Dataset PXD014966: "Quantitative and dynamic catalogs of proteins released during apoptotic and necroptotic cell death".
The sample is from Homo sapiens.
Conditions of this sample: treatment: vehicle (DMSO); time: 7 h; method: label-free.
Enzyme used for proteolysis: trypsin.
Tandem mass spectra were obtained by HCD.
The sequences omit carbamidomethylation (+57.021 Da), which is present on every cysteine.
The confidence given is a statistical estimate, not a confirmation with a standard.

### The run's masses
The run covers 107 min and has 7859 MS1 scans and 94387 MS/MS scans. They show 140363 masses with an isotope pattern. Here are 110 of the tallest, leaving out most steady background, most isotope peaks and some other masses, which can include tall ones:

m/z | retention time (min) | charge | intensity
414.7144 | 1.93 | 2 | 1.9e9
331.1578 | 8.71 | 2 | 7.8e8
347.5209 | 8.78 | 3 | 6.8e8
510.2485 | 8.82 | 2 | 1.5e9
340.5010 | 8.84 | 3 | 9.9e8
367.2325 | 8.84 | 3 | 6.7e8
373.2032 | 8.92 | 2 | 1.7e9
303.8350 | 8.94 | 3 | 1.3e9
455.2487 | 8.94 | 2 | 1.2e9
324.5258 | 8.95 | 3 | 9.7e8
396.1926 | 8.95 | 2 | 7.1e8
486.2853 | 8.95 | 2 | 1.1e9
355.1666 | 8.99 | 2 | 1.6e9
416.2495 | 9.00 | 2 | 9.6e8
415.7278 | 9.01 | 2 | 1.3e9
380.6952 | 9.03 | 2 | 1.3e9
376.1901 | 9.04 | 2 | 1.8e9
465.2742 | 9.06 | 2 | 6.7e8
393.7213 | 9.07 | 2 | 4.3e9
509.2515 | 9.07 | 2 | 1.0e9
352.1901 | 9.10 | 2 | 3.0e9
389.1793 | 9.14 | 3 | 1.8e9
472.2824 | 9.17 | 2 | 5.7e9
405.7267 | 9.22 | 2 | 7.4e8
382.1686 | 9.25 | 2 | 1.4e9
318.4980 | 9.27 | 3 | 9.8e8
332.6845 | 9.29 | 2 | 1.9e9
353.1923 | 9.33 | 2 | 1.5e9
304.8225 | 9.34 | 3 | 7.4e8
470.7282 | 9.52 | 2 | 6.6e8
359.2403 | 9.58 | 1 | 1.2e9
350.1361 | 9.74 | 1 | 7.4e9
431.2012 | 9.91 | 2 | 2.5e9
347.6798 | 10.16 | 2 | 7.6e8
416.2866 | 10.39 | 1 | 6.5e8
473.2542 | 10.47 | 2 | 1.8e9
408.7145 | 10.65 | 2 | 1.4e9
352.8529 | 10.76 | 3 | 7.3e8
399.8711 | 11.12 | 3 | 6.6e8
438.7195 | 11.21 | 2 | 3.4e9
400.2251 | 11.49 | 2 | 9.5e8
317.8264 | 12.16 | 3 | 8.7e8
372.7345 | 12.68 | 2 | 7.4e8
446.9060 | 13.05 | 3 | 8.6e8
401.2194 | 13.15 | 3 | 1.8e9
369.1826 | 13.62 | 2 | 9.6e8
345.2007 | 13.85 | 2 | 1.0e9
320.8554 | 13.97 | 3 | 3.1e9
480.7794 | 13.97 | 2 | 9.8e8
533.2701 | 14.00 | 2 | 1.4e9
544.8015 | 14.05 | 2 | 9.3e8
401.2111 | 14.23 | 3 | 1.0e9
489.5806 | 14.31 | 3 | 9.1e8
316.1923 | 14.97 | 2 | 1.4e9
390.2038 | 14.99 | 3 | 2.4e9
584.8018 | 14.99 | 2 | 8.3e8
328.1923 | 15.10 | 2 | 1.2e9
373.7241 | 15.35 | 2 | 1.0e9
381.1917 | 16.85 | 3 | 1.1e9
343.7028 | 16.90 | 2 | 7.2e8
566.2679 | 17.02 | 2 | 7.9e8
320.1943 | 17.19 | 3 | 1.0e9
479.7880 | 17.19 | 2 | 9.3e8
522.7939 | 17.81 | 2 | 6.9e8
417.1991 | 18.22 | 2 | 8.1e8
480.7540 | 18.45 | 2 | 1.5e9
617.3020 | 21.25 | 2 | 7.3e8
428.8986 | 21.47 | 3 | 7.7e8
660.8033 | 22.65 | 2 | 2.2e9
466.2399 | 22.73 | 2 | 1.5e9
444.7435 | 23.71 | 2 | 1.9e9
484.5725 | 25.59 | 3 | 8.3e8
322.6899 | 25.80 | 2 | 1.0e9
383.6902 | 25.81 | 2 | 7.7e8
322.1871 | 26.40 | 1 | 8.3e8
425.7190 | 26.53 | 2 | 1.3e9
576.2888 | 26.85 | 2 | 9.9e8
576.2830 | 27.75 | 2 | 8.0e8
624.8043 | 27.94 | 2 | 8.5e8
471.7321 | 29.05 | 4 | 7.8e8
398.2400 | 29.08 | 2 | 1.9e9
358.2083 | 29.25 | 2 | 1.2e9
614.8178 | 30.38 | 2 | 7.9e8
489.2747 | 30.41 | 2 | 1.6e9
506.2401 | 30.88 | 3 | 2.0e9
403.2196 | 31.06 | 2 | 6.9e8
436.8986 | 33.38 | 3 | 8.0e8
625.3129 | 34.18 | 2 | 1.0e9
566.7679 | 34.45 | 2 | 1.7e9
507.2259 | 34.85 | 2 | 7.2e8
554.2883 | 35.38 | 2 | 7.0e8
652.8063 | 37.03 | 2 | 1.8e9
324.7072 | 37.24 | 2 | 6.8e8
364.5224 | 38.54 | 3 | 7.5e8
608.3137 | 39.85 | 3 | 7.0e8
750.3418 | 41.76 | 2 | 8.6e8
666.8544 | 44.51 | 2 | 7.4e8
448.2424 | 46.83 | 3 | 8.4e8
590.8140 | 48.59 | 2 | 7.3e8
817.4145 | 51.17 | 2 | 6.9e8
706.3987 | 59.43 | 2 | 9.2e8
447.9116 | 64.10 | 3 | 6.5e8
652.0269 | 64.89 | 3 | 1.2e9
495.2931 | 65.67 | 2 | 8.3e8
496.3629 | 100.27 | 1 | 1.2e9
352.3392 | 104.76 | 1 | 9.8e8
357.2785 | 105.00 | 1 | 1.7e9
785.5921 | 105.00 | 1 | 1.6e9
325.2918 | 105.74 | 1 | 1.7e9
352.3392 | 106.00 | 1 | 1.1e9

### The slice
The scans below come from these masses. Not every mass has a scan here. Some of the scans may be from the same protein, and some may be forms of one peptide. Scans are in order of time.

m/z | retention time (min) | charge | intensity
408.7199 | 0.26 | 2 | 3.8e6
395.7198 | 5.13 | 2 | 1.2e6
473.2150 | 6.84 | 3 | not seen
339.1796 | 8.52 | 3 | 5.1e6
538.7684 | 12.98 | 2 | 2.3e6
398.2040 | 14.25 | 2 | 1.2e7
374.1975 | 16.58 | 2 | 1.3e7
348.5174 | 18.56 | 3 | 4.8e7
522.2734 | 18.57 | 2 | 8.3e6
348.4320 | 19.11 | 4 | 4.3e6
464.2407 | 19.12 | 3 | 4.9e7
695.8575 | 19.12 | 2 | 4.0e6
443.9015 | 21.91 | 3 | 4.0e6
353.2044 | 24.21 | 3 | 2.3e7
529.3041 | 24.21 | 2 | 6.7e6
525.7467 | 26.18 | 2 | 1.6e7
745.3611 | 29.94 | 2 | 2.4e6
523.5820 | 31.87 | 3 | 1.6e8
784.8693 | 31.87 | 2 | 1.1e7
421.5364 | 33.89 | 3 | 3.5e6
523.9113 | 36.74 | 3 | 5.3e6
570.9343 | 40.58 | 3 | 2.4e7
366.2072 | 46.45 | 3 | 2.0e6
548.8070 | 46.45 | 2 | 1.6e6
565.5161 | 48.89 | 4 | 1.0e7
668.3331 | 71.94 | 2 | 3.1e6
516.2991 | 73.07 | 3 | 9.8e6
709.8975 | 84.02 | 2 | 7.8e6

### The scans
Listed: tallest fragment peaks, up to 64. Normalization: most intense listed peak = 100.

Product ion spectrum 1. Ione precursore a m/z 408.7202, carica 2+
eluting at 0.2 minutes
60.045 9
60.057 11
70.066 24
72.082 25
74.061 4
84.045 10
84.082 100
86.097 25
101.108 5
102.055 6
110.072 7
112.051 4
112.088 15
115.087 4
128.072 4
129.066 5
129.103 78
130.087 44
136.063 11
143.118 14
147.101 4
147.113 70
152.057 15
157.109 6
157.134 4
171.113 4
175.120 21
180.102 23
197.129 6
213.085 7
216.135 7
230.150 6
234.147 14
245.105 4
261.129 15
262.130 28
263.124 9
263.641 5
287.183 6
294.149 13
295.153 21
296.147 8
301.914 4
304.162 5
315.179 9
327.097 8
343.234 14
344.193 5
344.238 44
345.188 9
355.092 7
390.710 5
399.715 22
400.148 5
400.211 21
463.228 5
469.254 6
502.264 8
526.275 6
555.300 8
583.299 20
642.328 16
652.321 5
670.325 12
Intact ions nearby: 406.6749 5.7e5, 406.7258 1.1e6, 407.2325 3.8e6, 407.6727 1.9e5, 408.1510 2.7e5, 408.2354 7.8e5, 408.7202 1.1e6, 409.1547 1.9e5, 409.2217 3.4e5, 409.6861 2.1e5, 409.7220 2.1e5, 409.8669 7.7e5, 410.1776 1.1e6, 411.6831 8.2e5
Candidate sequences: {"RSAPGGGSK": "99%"}
Source protein: Nucleophosmin (NPM1, P06748)
What each peak is:
84.08: imm(K-NH3)
129.10: y1-H2O
147.11: y1
130.09: y1-NH3
70.07: imm(P)
399.72: prec-H2O 2+
400.21: prec-NH3 2+
583.30: b7
642.33: y8-H2O
112.09: imm(R-NH3)
234.15: y2
670.33: b8
315.18: b3
60.05: imm(S)
502.26: y6
555.30: a7
216.14: y2-H2O
469.25: b5
526.28: b6
287.18: a3
263.64: b6 2+
652.32: b8-H2O
101.11: imm(K)

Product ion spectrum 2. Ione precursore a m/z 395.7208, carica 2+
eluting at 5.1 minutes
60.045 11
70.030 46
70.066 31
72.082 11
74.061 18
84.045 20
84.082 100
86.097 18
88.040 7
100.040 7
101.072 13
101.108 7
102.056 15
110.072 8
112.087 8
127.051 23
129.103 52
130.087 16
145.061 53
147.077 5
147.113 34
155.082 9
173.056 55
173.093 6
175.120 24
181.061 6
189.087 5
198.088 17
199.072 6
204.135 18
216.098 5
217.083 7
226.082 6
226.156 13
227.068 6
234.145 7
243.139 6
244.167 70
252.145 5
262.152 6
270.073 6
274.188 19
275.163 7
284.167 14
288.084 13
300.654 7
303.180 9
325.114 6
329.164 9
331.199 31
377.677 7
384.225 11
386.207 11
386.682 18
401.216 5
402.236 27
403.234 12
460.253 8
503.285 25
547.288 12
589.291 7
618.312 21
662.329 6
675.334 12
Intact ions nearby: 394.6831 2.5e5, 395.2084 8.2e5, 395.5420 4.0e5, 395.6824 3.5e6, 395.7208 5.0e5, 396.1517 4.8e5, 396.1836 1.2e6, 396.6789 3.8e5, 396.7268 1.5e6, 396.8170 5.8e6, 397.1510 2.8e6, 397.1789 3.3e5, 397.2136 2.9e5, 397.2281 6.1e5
Candidate sequences: {"KLETDGK": "90%"}
Source protein: Protein SPT2 homolog (SPTY2D1, Q68D10)
What each peak is:
84.08: imm(K-NH3)
129.10: y1-H2O
147.11: y1
84.05: imm(E-H2O)
74.06: imm(T)
86.10: imm(L/I)
204.14: y2
130.09: y1-NH3
102.06: imm(E)
101.11: a1
88.04: imm(D)
662.33: y6

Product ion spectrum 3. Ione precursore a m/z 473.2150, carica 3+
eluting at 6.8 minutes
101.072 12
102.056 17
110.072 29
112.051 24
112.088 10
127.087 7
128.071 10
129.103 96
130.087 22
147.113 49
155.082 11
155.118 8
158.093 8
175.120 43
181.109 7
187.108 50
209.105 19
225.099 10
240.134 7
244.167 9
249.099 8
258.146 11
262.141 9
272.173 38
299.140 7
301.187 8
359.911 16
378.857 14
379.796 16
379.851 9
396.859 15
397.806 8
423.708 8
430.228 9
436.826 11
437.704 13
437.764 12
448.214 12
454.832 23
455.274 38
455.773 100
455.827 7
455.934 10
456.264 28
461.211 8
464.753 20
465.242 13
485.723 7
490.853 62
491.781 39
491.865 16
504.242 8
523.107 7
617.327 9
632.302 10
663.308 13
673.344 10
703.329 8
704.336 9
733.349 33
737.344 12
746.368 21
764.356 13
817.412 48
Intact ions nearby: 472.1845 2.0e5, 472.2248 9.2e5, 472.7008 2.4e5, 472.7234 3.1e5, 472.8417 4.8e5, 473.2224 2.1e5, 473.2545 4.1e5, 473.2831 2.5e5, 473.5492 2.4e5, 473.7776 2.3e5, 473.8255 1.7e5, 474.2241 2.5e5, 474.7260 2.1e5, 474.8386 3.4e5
Candidate sequences: {"QATESHTSQGTDR": "90%"}
Source protein: Protein SPT2 homolog (SPTY2D1, Q68D10)
What each peak is:
175.12: y1
110.07: imm(H)
102.06: imm(E)
663.31: y6
764.36: y7
101.07: a1
448.21: y4
112.09: imm(R-NH3)
158.09: y1-NH3

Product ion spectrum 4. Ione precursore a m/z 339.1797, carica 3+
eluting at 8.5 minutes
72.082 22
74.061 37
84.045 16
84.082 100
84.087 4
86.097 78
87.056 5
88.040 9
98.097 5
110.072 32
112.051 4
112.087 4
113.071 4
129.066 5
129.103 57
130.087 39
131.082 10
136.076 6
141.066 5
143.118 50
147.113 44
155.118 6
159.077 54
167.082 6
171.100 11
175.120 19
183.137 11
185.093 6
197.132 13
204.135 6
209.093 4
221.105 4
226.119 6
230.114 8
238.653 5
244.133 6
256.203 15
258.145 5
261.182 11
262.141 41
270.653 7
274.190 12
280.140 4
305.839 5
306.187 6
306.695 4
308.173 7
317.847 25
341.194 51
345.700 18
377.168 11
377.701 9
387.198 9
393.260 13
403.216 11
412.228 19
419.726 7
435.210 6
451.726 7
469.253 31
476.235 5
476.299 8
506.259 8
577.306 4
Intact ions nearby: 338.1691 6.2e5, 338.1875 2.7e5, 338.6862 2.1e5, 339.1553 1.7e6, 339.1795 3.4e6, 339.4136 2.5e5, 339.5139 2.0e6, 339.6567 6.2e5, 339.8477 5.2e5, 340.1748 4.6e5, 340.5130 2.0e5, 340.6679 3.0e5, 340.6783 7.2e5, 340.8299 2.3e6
Candidate sequences: {"LK[Methyl]HM[Oxidation]VDDK": "90%"}
Source protein: DNA-directed RNA polymerase II subunit RPB2 (POLR2B, P30876)
What each peak is:
84.08: imm(K-NH3)
86.10: imm(L/I)
129.10: y1-H2O
147.11: y1
262.14: y2
130.09: y1-NH3
74.06: y1 2+
110.07: imm(H)
317.85: prec-CH4SO 3+
72.08: imm(V)
256.20: b2
393.26: b3
197.13: b3 2+
377.17: y3
88.04: imm(D)
377.70: b6 2+
476.30: b4-CH4SO
451.73: y7 2+
270.65: b4 2+
419.73: y7-CH4SO 2+
435.21: b7 2+
244.13: y2-H2O
476.24: y4

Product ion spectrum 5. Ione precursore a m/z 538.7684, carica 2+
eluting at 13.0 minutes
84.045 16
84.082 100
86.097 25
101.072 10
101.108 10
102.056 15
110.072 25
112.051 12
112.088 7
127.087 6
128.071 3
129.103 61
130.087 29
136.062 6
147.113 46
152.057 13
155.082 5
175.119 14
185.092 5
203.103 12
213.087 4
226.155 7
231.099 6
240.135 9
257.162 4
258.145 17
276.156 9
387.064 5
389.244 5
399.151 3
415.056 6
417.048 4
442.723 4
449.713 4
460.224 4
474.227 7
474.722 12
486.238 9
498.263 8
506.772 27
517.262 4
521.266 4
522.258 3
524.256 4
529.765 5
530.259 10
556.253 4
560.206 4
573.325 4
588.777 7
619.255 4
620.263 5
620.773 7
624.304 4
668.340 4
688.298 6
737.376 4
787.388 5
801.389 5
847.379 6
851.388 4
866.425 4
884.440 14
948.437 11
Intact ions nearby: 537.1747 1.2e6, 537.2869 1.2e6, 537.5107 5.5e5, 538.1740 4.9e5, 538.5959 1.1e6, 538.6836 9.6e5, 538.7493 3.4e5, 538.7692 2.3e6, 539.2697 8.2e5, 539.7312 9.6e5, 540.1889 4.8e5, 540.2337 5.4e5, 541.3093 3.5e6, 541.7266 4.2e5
Candidate sequences: {"KPDM[Oxidation]AEIEK": "99%"}
Source protein: Thymosin beta-4 (TMSB4X, P62328)
What each peak is:
84.08: imm(K-NH3)
129.10: y1-H2O
147.11: y1
130.09: y1-NH3
506.77: prec-CH4SO 2+
86.10: imm(L/I)
258.15: y2-H2O
84.05: imm(E-H2O)
102.06: imm(E)
884.44: y8-CH4SO
474.72: y8 2+
948.44: y8
530.26: prec-NH3 2+
101.11: a1
276.16: y2
226.16: b2
688.30: b6
389.24: y3
801.39: b7
529.77: prec-H2O 2+
787.39: y7-CH4SO
442.72: y8-CH4SO 2+
560.21: internal PDM[Oxidation]AE
851.39: y7
866.43: b8-CH4SO
624.30: b6-CH4SO

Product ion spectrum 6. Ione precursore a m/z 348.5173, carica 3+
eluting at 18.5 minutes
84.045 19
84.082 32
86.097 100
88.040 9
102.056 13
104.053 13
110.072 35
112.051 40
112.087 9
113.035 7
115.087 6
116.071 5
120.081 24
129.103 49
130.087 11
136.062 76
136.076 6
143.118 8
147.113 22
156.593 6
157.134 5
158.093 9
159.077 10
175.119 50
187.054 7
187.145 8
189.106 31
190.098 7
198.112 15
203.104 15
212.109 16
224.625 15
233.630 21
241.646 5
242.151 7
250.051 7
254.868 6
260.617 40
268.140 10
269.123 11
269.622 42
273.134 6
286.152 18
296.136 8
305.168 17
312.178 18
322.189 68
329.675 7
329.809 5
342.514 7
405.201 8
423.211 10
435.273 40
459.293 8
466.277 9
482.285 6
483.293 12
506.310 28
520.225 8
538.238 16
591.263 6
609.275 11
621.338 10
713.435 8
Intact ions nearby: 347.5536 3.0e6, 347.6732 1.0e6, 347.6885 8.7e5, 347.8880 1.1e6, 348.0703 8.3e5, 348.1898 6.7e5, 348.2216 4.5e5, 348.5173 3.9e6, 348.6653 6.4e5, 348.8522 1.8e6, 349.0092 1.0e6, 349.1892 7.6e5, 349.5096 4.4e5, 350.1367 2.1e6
Candidate sequences: {"ERHDAIFR": "99%"}
Source protein: Eukaryotic translation initiation factor 4 gamma 2 (EIF4G2, P78344)
What each peak is:
86.10: imm(L/I)
322.19: y2
175.12: y1
269.62: b4 2+
260.62: b4-H2O 2+
435.27: y3
110.07: imm(H)
506.31: y4
120.08: imm(F)
84.05: imm(E-H2O)
286.15: b2
212.11: b3 2+
538.24: b4
203.10: b3-H2O 2+
102.06: a1
269.12: b2-NH3
609.28: b5
268.14: b2-H2O
621.34: y5
423.21: b3
112.09: imm(R-NH3)
158.09: y1-NH3
88.04: imm(D)
405.20: b3-H2O
520.23: b4-H2O
296.14: b5-H2O 2+
342.51: prec-H2O 3+
591.26: b5-H2O

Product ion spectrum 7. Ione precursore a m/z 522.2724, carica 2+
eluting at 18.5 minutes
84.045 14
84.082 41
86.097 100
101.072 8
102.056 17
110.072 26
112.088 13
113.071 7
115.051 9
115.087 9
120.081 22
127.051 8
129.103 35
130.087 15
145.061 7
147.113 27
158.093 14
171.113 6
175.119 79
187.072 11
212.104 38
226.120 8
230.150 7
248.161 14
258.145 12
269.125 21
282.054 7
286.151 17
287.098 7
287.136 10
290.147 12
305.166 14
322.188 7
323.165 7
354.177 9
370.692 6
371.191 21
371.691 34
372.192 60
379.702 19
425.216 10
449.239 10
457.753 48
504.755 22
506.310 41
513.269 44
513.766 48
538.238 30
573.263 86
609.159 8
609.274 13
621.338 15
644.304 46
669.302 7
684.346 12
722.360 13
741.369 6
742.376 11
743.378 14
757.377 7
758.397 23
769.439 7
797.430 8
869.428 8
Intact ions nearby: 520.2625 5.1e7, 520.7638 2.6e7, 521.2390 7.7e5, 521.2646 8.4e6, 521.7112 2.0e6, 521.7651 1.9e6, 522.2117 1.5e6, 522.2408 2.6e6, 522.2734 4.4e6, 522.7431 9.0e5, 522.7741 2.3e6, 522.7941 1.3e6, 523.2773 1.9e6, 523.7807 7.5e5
Same neutral mass as scan 6, in a different charge state and at about the same time. Recurring here: scan 6's b2, b4, b5, y1, y2, y4 and y5.
Candidate sequences: {"ERHDAIFR": "99%"}
Source protein: Eukaryotic translation initiation factor 4 gamma 2 (EIF4G2, P78344)
What each peak is:
86.10: imm(L/I)
175.12: y1
457.75: y7 2+
513.77: prec-NH3 2+
513.27: prec-H2O 2+
506.31: y4
538.24: b4
110.07: imm(H)
758.40: y6
120.08: imm(F)
269.13: b2-NH3
371.19: y6-NH3 2+
379.70: y6 2+
286.15: b2
102.06: a1
621.34: y5
84.05: imm(E-H2O)
158.09: y1-NH3
112.09: imm(R-NH3)
609.27: b5
722.36: b6
187.07: internal DA
449.24: y7-NH3 2+
869.43: b7
322.19: y2
741.37: y6-NH3

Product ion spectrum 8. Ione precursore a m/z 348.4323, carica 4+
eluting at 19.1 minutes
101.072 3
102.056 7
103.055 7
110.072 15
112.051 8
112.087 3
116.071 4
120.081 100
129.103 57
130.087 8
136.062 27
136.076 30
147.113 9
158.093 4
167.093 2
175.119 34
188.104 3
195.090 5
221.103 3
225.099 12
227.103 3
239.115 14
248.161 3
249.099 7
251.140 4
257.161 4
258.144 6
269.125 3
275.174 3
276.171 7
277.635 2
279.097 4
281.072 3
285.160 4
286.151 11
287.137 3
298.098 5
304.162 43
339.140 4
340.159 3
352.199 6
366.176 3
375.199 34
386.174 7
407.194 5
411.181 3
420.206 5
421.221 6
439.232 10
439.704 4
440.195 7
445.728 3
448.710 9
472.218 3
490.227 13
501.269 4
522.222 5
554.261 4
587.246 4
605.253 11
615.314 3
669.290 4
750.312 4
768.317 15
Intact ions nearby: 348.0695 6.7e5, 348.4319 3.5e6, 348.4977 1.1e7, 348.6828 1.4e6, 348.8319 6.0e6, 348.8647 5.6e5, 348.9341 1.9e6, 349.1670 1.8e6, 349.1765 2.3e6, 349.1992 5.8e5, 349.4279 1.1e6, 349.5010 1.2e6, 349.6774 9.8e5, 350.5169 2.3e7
Candidate sequences: {"THLSLSHNPEQK": "99%"}
Source protein: C-1-tetrahydrofolate synthase, cytoplasmic (MTHFD1, P11586)
What each peak is:
129.10: y1-H2O
110.07: imm(H)
239.12: b2
439.23: b4
147.11: y1
130.09: y1-NH3
102.06: imm(E)
352.20: b3
421.22: b4-H2O
258.14: y2-NH3
420.21: y7 2+
251.14: y4 2+
501.27: y4
257.16: y2-H2O
221.10: b2-H2O
445.73: b8 2+
615.31: y5
101.07: imm(Q)
275.17: y2
Probable co-eluting peptide: FKYDDAER/3 at m/z 348.50, with y1 175.12, b2 276.17, y2 304.16, y3 375.20, y4 490.23, b4 554.26, y5 605.25, b5 669.29, y6 768.32

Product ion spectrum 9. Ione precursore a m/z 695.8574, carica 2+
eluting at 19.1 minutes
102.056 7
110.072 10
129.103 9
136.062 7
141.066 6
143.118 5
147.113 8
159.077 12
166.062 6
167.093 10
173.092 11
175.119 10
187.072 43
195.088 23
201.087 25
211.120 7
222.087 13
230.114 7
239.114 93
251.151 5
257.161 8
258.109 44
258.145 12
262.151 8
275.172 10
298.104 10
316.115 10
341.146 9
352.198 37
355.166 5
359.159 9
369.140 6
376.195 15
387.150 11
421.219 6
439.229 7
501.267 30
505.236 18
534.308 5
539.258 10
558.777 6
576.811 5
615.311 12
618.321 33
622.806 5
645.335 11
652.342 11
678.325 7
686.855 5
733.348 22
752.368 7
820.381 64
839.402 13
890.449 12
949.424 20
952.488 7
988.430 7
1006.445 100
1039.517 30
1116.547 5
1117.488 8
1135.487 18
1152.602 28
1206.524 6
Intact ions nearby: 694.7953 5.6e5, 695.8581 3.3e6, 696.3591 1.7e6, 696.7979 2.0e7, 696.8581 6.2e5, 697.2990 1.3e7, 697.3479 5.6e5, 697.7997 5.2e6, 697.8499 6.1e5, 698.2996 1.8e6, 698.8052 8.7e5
Same neutral mass as scan 8, at another charge and at about the same time. The peaks in common include scan 8's b2, b3, b4, y1, y2, y4 and y5.
Candidate sequences: {"THLSLSHNPEQK": "99%"}
Source protein: C-1-tetrahydrofolate synthase, cytoplasmic (MTHFD1, P11586)
What each peak is:
239.11: b2
352.20: b3
501.27: y4
1039.52: y9
1152.60: y10
839.40: y7
615.31: y5
890.45: b8
258.15: y2-NH3
645.34: y11 2+
110.07: imm(H)
275.17: y2
129.10: y1-H2O
341.15: internal NPE
147.11: y1
257.16: y2-H2O
952.49: y8
752.37: y6
211.12: a2
439.23: b4
102.06: imm(E)
558.78: b10 2+
421.22: b4-H2O
1116.55: b10
686.86: prec-H2O 2+
534.31: b5-H2O
622.81: b11 2+
576.81: y10 2+
Probable co-eluting peptide: ADAEGESDLENSR/2 at m/z 696.80, with y1 175.12, b2 187.07, b3 258.11, y2 262.15, y3 376.20, b4 387.15, y4 505.24, y5 618.32, y6 733.35, y7 820.38, y8 949.42, y9 1006.45, y10 1135.49, y11 1206.52

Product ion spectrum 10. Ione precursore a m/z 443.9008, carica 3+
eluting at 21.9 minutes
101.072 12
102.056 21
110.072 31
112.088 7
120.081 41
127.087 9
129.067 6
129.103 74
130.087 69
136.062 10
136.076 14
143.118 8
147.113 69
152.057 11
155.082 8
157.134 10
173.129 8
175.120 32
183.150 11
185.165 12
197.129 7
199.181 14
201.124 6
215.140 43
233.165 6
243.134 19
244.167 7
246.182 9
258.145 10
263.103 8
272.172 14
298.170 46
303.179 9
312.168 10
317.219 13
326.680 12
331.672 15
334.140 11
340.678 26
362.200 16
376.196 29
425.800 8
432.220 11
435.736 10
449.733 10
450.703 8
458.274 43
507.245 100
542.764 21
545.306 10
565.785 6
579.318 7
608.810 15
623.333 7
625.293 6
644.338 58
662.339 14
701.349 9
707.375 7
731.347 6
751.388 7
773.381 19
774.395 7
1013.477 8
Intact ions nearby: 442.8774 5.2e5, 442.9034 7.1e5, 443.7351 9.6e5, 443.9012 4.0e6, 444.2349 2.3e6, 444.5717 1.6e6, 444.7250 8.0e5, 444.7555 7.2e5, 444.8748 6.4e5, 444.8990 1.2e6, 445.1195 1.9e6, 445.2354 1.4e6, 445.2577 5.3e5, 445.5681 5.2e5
Candidate sequences: {"LSREHGAFDAVK": "99%"}
Source protein: C-1-tetrahydrofolate synthase, cytoplasmic (MTHFD1, P11586)
What each peak is:
507.25: b9 2+
129.10: y1-H2O
130.09: y1-NH3
147.11: y1
120.08: imm(F)
110.07: imm(H)
376.20: b7 2+
340.68: b6 2+
102.06: imm(E)
542.76: b10 2+
608.81: y11 2+
331.67: b6-H2O 2+
662.34: b6-H2O
317.22: y3
101.07: internal GA-CO
334.14: internal AFD
449.73: b8 2+
312.17: b5 2+
246.18: y2
1013.48: b9
263.10: internal FD
173.13: a2
707.38: y7
751.39: b7
579.32: y5
112.09: imm(R-NH3)
623.33: b5
129.07: internal GA
201.12: b2

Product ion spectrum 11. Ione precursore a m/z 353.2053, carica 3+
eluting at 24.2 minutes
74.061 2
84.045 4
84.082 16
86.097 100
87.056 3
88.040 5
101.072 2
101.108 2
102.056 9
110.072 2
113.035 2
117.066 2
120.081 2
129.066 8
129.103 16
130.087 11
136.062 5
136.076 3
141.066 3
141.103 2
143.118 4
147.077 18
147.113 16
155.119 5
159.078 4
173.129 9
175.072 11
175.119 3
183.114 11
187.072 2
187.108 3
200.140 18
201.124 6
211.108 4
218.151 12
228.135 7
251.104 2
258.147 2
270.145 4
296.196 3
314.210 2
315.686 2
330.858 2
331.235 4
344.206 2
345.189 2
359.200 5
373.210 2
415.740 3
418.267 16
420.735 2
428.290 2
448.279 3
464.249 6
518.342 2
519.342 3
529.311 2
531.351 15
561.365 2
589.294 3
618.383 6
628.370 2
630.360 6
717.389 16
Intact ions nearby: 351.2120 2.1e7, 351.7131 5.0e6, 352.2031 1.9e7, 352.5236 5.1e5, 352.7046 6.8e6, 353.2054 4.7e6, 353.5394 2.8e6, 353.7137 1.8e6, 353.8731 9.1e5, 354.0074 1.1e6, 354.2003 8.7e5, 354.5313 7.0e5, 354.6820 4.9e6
Candidate sequences: {"LNLSTRPEK": "99%"}
Source protein: Threonine--tRNA ligase 1, cytoplasmic (TARS1, P26639)
What each peak is:
86.10: imm(L/I)
200.14: a2
147.11: y1
129.10: y1-H2O
717.39: y6
84.08: imm(K-NH3)
183.11: internal LS-H2O
130.09: y1-NH3
102.06: imm(E)
173.13: internal LS-CO
228.14: b2
201.12: internal LS
630.36: y5
464.25: y8-NH3 2+
359.20: y6 2+
84.05: imm(E-H2O)
211.11: b2-NH3
415.74: y7 2+
87.06: imm(N)
187.11: y3 2+
315.69: y5 2+
74.06: y1 2+
258.15: y2-H2O
373.21: y3
345.19: internal STR
101.11: imm(K)
529.31: y4

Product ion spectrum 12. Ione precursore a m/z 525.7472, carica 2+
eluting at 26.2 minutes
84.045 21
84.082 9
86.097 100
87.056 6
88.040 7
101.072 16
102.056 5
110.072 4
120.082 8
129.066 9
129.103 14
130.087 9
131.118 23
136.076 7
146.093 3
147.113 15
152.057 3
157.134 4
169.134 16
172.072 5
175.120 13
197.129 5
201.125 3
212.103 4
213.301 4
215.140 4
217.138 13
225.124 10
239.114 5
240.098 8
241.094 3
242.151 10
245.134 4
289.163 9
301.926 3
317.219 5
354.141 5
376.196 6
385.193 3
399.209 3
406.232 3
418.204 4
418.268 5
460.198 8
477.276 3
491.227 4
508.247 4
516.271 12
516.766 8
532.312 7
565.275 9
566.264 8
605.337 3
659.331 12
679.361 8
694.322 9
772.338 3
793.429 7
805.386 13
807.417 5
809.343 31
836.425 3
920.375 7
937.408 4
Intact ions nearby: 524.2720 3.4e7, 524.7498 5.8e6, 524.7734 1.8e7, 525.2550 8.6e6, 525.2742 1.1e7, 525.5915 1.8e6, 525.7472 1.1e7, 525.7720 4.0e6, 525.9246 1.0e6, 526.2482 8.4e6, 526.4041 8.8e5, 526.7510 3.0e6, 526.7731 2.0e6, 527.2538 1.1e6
Candidate sequences: {"LQDEFENR": "99%"}
Source protein: Eukaryotic translation initiation factor 4 gamma 2 (EIF4G2, P78344)
What each peak is:
86.10: imm(L/I)
809.34: y6
84.05: imm(E-H2O)
101.07: imm(Q)
175.12: y1
225.12: b2-NH3
242.15: b2
565.28: y4
694.32: y5
289.16: y2
460.20: y7-H2O 2+
120.08: imm(F)
920.38: y7-NH3
88.04: imm(D)
87.06: imm(N)
102.06: imm(E)
937.41: y7
418.20: y3

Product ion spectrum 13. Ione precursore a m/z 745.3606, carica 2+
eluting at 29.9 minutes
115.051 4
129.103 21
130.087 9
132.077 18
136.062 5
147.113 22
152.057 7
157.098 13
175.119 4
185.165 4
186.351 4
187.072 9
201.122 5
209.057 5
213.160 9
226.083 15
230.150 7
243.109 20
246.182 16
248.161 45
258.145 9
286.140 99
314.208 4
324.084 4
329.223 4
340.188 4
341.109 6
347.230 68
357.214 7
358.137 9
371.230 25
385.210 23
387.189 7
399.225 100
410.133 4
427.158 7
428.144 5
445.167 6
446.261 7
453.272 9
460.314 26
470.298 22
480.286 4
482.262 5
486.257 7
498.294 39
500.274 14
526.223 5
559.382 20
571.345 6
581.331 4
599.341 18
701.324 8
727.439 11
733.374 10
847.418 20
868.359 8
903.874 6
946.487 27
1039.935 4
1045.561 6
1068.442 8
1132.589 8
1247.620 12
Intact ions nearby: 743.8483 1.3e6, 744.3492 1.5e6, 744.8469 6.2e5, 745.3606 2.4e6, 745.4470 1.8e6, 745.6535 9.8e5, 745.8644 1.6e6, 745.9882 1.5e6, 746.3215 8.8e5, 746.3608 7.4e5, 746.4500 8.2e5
Candidate sequences: {"NQDSVVNGTEAEVK": "99%"}
Source protein: Striatin (STRN, O43815)
What each peak is:
946.49: y9
147.11: y1
129.10: y1-H2O
243.11: b2
847.42: y8
246.18: y2
226.08: b2-NH3
1247.62: y12
733.37: y7
358.14: b3
130.09: y1-NH3
1132.59: y11
357.21: y3-H2O
446.26: y4
427.16: b4-H2O
1045.56: y10
341.11: b3-NH3
445.17: b4
526.22: b5-H2O
428.14: b4-NH3

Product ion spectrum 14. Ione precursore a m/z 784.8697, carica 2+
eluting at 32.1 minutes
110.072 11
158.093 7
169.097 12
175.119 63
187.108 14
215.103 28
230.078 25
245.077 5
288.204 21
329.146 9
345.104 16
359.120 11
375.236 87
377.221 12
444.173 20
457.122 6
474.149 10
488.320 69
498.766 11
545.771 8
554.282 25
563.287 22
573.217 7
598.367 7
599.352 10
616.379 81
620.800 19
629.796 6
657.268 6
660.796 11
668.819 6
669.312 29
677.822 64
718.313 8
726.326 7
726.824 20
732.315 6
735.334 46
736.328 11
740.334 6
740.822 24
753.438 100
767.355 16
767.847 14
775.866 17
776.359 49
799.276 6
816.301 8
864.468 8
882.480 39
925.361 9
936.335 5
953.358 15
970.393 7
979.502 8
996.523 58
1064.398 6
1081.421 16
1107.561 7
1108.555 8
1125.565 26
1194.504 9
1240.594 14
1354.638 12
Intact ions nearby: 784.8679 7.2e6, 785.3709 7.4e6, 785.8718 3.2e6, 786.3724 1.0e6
Candidate sequences: {"VDNDENEHQLSLR": "99%"}
Source protein: Nucleophosmin (NPM1, P06748)
What each peak is:
753.44: y6
375.24: y3
616.38: y5
488.32: y4
677.82: y11 2+
175.12: y1
996.52: y8
776.36: prec-NH3 2+
735.33: y12 2+
882.48: y7
669.31: y11-NH3 2+
215.10: b2
1125.57: y9
230.08: internal DN
554.28: y9-H2O 2+
563.29: y9 2+
288.20: y2
726.82: y12-NH3 2+
444.17: b4
620.80: y10 2+
775.87: prec-H2O 2+
1081.42: b9
345.10: internal DND
953.36: b8
1240.59: y10
187.11: a2
377.22: y6 2+
1354.64: y11
110.07: imm(H)
498.77: y8 2+
359.12: internal NDE
599.35: y5-NH3
474.15: internal DNDE
1194.50: b10
329.15: b3
925.36: a8
864.47: y7-H2O
816.30: b7
1108.56: y9-H2O M+1
979.50: y8-NH3
1107.56: y9-H2O
158.09: y1-NH3
573.22: b5
726.33: y12-H2O 2+
598.37: y5-H2O
668.82: y11-H2O 2+
1064.40: b9-NH3
799.28: b7-NH3
245.08: internal DE
936.34: b8-NH3

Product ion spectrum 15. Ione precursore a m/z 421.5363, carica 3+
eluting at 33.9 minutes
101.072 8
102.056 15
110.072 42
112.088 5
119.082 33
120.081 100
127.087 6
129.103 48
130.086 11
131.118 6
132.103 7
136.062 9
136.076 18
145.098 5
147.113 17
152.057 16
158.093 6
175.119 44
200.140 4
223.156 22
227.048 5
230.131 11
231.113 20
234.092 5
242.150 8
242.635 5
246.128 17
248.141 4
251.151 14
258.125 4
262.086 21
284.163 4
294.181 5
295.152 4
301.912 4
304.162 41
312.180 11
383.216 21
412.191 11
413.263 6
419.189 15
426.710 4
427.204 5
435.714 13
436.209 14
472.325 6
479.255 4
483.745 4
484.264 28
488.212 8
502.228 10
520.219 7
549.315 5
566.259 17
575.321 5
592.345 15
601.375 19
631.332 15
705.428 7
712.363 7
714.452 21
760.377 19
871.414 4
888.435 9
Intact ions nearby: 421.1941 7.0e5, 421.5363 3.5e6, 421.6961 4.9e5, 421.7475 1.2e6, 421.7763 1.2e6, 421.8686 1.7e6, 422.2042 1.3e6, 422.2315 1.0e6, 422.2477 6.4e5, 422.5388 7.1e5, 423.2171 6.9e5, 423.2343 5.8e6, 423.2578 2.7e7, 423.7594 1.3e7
Candidate sequences: {"TCIQEFTAHR": "99%"}
Source protein: Striatin (STRN, O43815)
What each peak is:
120.08: imm(F)
175.12: y1
110.07: imm(H)
484.26: y4
262.09: b2
383.22: y3
760.38: y6
102.06: imm(E)
631.33: y5
436.21: y7-NH3 2+
435.71: y7-H2O 2+
312.18: y2
888.44: y7
242.15: internal IQ
101.07: imm(Q)
158.09: y1-NH3
112.09: imm(R-NH3)
242.64: y4 2+
234.09: a2
871.41: y7-NH3
295.15: y2-NH3

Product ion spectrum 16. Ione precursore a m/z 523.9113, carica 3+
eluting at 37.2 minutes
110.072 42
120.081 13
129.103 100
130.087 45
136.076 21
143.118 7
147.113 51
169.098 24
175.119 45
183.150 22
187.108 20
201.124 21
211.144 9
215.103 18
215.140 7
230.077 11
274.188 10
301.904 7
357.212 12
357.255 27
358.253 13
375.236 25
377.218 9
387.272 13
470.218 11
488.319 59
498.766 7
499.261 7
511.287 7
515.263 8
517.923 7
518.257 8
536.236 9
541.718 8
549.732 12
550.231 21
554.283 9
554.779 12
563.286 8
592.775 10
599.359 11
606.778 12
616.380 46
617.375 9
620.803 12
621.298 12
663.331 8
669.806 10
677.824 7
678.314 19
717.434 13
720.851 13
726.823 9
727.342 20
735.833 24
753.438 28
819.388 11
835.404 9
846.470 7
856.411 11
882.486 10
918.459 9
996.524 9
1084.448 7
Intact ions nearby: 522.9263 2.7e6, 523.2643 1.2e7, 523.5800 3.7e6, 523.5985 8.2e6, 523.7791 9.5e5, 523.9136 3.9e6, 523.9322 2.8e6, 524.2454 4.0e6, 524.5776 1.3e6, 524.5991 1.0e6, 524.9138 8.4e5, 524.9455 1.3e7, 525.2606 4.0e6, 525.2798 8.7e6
Against scan 14, this peptide measures about 0.99 Da heavier. Recurring here: that scan's y4, y5, y6, y7, y8, y8 2+, y9 2+ and y10 2+. Shifted by that mass, divided by the ion's charge: that scan's y11 2+ to 678.31, y12 2+ to 735.83.
Candidate sequences: {"VDN[Deamidated]DENEHQLSLR": "95%"}
Source protein: Nucleophosmin (NPM1, P06748)
What each peak is:
488.32: y4
616.38: y5
175.12: y1
110.07: imm(H)
753.44: y6
375.24: y3
735.83: y12 2+
187.11: a2
678.31: y11 2+
215.10: b2
621.30: y10 2+ M+1
554.78: y9-NH3 2+
620.80: y10 2+
882.49: y7
669.81: y11-NH3 2+
726.82: y12-H2O 2+
554.28: y9-H2O 2+
996.52: y8
563.29: y9 2+
498.77: y8 2+

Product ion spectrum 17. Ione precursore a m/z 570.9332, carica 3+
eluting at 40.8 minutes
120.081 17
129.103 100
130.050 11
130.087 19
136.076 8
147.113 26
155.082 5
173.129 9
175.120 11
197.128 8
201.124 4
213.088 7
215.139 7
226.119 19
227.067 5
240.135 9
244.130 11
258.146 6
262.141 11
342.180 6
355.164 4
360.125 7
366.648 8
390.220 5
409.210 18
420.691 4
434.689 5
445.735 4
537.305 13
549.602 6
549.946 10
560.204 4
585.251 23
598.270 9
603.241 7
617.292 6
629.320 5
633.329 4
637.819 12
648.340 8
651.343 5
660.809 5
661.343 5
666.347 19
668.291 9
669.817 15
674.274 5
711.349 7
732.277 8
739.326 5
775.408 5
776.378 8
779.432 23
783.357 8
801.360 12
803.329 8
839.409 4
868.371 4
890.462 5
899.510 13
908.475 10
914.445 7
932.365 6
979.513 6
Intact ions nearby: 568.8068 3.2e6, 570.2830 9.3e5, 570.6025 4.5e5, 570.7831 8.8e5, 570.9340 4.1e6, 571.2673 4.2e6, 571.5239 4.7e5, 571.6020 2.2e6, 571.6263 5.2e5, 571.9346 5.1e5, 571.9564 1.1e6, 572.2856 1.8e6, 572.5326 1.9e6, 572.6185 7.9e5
Candidate sequences: {"[Acetyl]-SDKPDM[Oxidation]AEIEKFDK": "99%"}
Source protein: Thymosin beta-4 (TMSB4X, P62328)
What each peak is:
129.10: y1-H2O
147.11: y1
585.25: b5
779.43: y6
666.35: y5
130.09: y1-NH3
409.21: y3
120.08: imm(F)
669.82: y11 2+
537.31: y4
637.82: y11-CH4SO 2+
262.14: y2
130.05: b1
244.13: y2-H2O
908.48: y7
240.14: internal EK-H2O
668.29: b6-CH4SO
803.33: b7
366.65: b6 2+
648.34: y5-H2O
360.13: internal PDM[Oxidation]
213.09: internal PD
979.51: y8
258.15: internal EK
549.60: prec-CH4SO 3+
932.37: b8
227.07: b2-H2O
739.33: b7-CH4SO
390.22: y6 2+
890.46: y7-H2O
660.81: y11-H2O 2+
868.37: b8-CH4SO
445.74: y7-H2O 2+
560.20: internal PDM[Oxidation]AE
355.16: b3-H2O

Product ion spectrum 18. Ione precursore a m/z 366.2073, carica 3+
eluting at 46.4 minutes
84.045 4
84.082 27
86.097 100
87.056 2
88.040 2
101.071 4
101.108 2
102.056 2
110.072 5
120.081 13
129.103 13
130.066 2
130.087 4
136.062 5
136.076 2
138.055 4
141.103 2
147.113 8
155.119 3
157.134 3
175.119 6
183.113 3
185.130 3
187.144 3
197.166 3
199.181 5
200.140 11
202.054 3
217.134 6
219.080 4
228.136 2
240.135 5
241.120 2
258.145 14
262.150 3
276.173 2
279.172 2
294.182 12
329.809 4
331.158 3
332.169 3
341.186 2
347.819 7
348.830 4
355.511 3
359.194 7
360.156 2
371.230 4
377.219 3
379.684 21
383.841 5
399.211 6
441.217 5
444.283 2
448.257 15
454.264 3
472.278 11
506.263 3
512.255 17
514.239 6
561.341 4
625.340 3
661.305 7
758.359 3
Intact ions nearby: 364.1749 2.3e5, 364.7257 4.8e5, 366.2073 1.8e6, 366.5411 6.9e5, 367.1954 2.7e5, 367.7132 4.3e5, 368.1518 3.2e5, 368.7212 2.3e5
Candidate sequences: {"KETLLAM[Oxidation]FK": "99%"}
Source protein: Threonine--tRNA ligase 1, cytoplasmic (TARS1, P26639)
What each peak is:
86.10: imm(L/I)
84.08: imm(K-NH3)
512.26: y4
448.26: y4-CH4SO
258.15: b2
120.08: imm(F)
129.10: y1-H2O
294.18: y2
472.28: b4
147.11: y1
359.19: b3
441.22: y3
240.14: b2-H2O
561.34: y5-CH4SO
219.08: internal AM[Oxidation]
84.05: imm(E-H2O)
130.09: y1-NH3
377.22: y3-CH4SO
625.34: y5
454.26: b4-H2O
185.13: internal LA
157.13: internal LA-CO
276.17: y2-H2O
444.28: a4
341.19: b3-H2O
102.06: imm(E)
101.11: a1
241.12: b2-NH3

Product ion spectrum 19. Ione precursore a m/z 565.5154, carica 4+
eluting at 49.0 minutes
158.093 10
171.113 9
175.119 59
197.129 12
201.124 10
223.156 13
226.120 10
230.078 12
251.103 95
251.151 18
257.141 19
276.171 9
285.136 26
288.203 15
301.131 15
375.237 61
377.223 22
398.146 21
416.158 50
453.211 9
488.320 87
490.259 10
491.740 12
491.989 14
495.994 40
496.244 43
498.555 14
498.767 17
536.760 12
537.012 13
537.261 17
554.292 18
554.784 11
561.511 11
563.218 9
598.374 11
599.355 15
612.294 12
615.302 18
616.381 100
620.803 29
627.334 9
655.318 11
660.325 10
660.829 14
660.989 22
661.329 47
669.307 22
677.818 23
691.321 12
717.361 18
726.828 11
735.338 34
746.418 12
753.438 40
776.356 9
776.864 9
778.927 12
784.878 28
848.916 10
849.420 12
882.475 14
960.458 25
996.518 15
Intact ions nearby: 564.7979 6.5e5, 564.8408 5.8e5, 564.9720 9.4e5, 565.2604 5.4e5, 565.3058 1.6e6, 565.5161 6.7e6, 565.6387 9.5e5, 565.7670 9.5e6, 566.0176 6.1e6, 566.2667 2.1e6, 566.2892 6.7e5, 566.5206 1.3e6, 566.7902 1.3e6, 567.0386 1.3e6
Against scan 14, the neutral mass is about 690.31 Da heavier. Recurring here: scan 14's y6, y6 2+, y7, y8, y8 2+, y10 2+, y11 2+ and y12 2+.
Candidate sequences: {"DYHFKVDNDENEHQLSLR": "99%"}
Source protein: Nucleophosmin (NPM1, P06748)
What each peak is:
616.38: y5
251.10: a2
488.32: y4
375.24: y3
175.12: y1
416.16: b3
661.33: y16 3+ M+1
496.24: y16 4+ M+1
753.44: y6
495.99: y16 4+
735.34: y12 2+
620.80: y10 2+
784.88: y13 2+
285.14: internal HF
677.82: y11 2+
660.99: y16 3+
377.22: y6 2+
669.31: y11-NH3 2+
398.15: b3-H2O
257.14: internal HF-CO
615.30: y15 3+
537.26: y17 4+ M+2
498.77: y8 2+
599.36: y5-NH3
301.13: internal YH
996.52: y8
288.20: y2
882.48: y7
537.01: y17 4+ M+1
691.32: b5
230.08: internal DN
612.29: y10-NH3 2+
536.76: y17 4+
849.42: y14 2+ M+1
598.37: y5-H2O
726.83: y12-NH3 2+
201.12: internal LS
848.92: y14 2+
158.09: y1-NH3
490.26: y8-NH3 2+
453.21: b7 2+
563.22: b4
276.17: internal FK
776.86: y13-NH3 2+ M+1
776.36: y13-NH3 2+

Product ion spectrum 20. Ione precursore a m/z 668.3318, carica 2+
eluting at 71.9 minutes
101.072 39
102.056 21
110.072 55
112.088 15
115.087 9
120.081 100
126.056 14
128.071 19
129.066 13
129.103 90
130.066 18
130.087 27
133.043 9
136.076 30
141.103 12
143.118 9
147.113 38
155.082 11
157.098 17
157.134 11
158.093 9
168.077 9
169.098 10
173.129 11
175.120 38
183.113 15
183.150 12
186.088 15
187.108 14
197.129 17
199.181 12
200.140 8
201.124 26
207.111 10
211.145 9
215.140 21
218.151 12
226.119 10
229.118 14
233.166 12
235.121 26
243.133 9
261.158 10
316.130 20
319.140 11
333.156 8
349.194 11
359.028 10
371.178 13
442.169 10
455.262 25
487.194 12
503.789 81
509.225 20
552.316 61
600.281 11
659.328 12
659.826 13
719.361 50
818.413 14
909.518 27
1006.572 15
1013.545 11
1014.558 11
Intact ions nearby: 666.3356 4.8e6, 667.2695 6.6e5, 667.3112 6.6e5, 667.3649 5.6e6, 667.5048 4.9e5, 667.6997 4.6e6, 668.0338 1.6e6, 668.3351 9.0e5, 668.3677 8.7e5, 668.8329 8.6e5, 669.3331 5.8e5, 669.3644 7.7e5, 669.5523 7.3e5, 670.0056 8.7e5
Candidate sequences: {"QGFGNLPICMAK": "99%"}
Source protein: C-1-tetrahydrofolate synthase, cytoplasmic (MTHFD1, P11586) (or a close relative)
What each peak is:
120.08: imm(F)
129.10: y1-H2O
719.36: y6
101.07: a1
147.11: y1
130.09: y1-NH3
201.12: y2-NH3
509.23: y4
316.13: b3-NH3
186.09: b2
659.83: prec-NH3 2+
371.18: internal PIC
487.19: b5-NH3
659.33: prec-H2O 2+
218.15: y2
600.28: b6-NH3
349.19: y3
319.14: internal FGN
158.09: a2
168.08: b2-H2O
133.04: imm(C(cam))
333.16: b3
200.14: y2-H2O

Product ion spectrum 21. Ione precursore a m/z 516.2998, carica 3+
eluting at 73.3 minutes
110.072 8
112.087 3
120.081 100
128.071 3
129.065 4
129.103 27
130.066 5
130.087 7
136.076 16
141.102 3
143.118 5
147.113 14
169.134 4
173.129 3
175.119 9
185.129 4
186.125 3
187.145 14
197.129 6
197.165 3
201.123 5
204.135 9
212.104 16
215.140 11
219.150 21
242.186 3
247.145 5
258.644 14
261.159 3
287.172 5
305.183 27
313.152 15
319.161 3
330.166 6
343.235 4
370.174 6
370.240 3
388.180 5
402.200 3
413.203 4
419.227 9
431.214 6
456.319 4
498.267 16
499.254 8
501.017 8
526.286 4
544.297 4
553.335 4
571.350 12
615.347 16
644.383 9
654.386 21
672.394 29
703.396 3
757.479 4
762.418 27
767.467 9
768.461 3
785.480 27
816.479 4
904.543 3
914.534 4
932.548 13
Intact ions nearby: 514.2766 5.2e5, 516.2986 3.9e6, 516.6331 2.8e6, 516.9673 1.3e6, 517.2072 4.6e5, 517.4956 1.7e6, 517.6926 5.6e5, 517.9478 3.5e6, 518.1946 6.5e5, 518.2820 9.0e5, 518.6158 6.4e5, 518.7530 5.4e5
Candidate sequences: {"KLTLDTIFVPNTGK": "99%"}
Source protein: Non-selective voltage-gated ion channel VDAC3 (VDAC3, Q9Y277)
What each peak is:
120.08: imm(F)
672.39: b6
762.42: y7
129.10: y1-H2O
785.48: b7
305.18: y3
219.15: internal FV-CO
654.39: b6-H2O
615.35: y6
212.10: internal PN
498.27: y5-H2O
313.15: internal PNT
147.11: y1
187.15: internal LT-CO
258.64: y5 2+
932.55: b8
571.35: b5
215.14: internal LT
767.47: b7-H2O
419.23: y4
204.14: y2
499.25: y5-NH3
130.09: y1-NH3
431.21: internal TLDT
330.17: internal TLD
370.17: internal PNTG
197.13: internal VP
247.15: internal FV
287.17: y3-H2O
553.34: b5-H2O
757.48: a7
343.24: b3
456.32: b4
914.53: b8-H2O
169.13: internal VP-CO
402.20: y4-NH3
242.19: b2
186.13: y2-H2O
261.16: internal IF

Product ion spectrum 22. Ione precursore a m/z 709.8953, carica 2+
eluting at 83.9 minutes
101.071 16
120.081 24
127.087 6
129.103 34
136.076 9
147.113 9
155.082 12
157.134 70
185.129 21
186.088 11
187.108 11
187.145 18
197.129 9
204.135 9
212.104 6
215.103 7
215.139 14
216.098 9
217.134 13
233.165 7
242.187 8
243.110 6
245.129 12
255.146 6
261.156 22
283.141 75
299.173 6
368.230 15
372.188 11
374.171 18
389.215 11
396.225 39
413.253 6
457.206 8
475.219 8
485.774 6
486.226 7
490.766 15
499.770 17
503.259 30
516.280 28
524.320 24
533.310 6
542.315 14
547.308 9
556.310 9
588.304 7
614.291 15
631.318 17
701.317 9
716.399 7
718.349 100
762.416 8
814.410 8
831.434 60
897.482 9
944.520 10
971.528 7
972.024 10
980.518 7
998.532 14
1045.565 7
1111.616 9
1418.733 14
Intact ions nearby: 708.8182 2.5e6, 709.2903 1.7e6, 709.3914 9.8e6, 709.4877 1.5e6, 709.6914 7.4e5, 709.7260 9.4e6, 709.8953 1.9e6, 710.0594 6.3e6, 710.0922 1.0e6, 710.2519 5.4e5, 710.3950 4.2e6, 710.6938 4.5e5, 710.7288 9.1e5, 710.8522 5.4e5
Compared with scan 21, this peptide measures about 128.10 Da lighter. The peaks in common include that scan's y1, y2 and y7. Moved by the same mass: scan 21's b3 to 215.14 (b2 here).
Candidate sequences: {"LTLDTIFVPNTGK": "90%"}
Source protein: Non-selective voltage-gated ion channel VDAC3 (VDAC3, Q9Y277)
What each peak is:
129.10: y1-H2O
516.28: y5
120.08: imm(F)
187.15: a2
215.14: b2
187.11: y2-NH3
197.13: b2-H2O
204.14: y2
147.11: y1
762.42: y7
299.17: y6-H2O 2+
Probable co-eluting peptide: ALPGQLKPFETLLSQNQGGK/3 at m/z 709.39, with b2 185.13, y3 261.16, y4 389.22, y5 503.26, y6 631.32, y7 718.35, y8 831.43, y9 944.52, y10 1045.57, y13 1418.73

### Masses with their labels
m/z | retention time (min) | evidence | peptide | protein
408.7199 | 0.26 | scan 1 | RSAPGGGSK | NPM1
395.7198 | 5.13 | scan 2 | KLETDGK | SPTY2D1
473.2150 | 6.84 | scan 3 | QATESHTSQGTDR | SPTY2D1
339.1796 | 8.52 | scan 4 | LK[Methyl]HM[Oxidation]VDDK | POLR2B
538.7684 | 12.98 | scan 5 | KPDM[Oxidation]AEIEK | TMSB4X
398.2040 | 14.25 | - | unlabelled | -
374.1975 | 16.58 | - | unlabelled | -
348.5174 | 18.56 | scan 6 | ERHDAIFR | EIF4G2
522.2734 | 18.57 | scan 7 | ERHDAIFR | EIF4G2
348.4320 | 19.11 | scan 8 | THLSLSHNPEQK | MTHFD1
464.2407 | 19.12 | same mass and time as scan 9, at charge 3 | THLSLSHNPEQK | MTHFD1
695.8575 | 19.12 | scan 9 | THLSLSHNPEQK | MTHFD1
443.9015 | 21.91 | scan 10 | LSREHGAFDAVK | MTHFD1
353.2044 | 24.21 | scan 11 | LNLSTRPEK | TARS1
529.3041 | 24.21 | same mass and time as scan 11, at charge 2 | LNLSTRPEK | TARS1
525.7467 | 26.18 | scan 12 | LQDEFENR | EIF4G2
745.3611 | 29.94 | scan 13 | NQDSVVNGTEAEVK | STRN
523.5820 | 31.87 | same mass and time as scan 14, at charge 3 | VDNDENEHQLSLR | NPM1
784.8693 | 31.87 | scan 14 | VDNDENEHQLSLR | NPM1
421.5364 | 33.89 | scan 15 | TCIQEFTAHR | STRN
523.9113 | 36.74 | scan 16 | VDN[Deamidated]DENEHQLSLR | NPM1
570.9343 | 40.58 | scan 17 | [Acetyl]-SDKPDM[Oxidation]AEIEKFDK | TMSB4X
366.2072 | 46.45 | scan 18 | KETLLAM[Oxidation]FK | TARS1
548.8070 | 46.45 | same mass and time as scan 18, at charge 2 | KETLLAM[Oxidation]FK | TARS1
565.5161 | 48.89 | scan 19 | DYHFKVDNDENEHQLSLR | NPM1
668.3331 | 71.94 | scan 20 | QGFGNLPICMAK | MTHFD1 (or a close relative)
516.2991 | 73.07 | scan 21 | KLTLDTIFVPNTGK | VDAC3
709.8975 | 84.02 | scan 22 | LTLDTIFVPNTGK | VDAC3

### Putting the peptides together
- Scans 1, 14, 16 and 19: 3 peptides of Nucleophosmin (NPM1, P06748). These scans cover residues 28-45 and 142-150 of its 294 residues.
- Scans 2 and 3: 2 peptides of Protein SPT2 homolog (SPTY2D1, Q68D10). These scans cover residues 109-121 and 216-222 of its 685 residues.
- Scans 5 and 17: 2 peptides of Thymosin beta-4 (TMSB4X, P62328). These scans cover residues 2-15 of its 44 residues.
- Scans 6, 7 and 12: 2 peptides of Eukaryotic translation initiation factor 4 gamma 2 (EIF4G2, P78344). These scans cover residues 72-79 and 171-178 of its 907 residues.
- Scans 8, 9, 10 and 20: 3 peptides of C-1-tetrahydrofolate synthase, cytoplasmic (MTHFD1, P11586). These scans cover residues 773-784 and 855-878 of its 935 residues. 1 of the peptides could also come from a close relative.
- Scans 11 and 18: 2 peptides of Threonine--tRNA ligase 1, cytoplasmic (TARS1, P26639). These scans cover residues 223-231 and 496-504 of its 723 residues.
- Scans 13 and 15: 2 peptides of Striatin (STRN, O43815). These scans cover residues 201-214 and 739-748 of its 780 residues.
- Scans 21 and 22: 2 peptides of Non-selective voltage-gated ion channel VDAC3 (VDAC3, Q9Y277). These scans cover residues 96-109 of its 283 residues.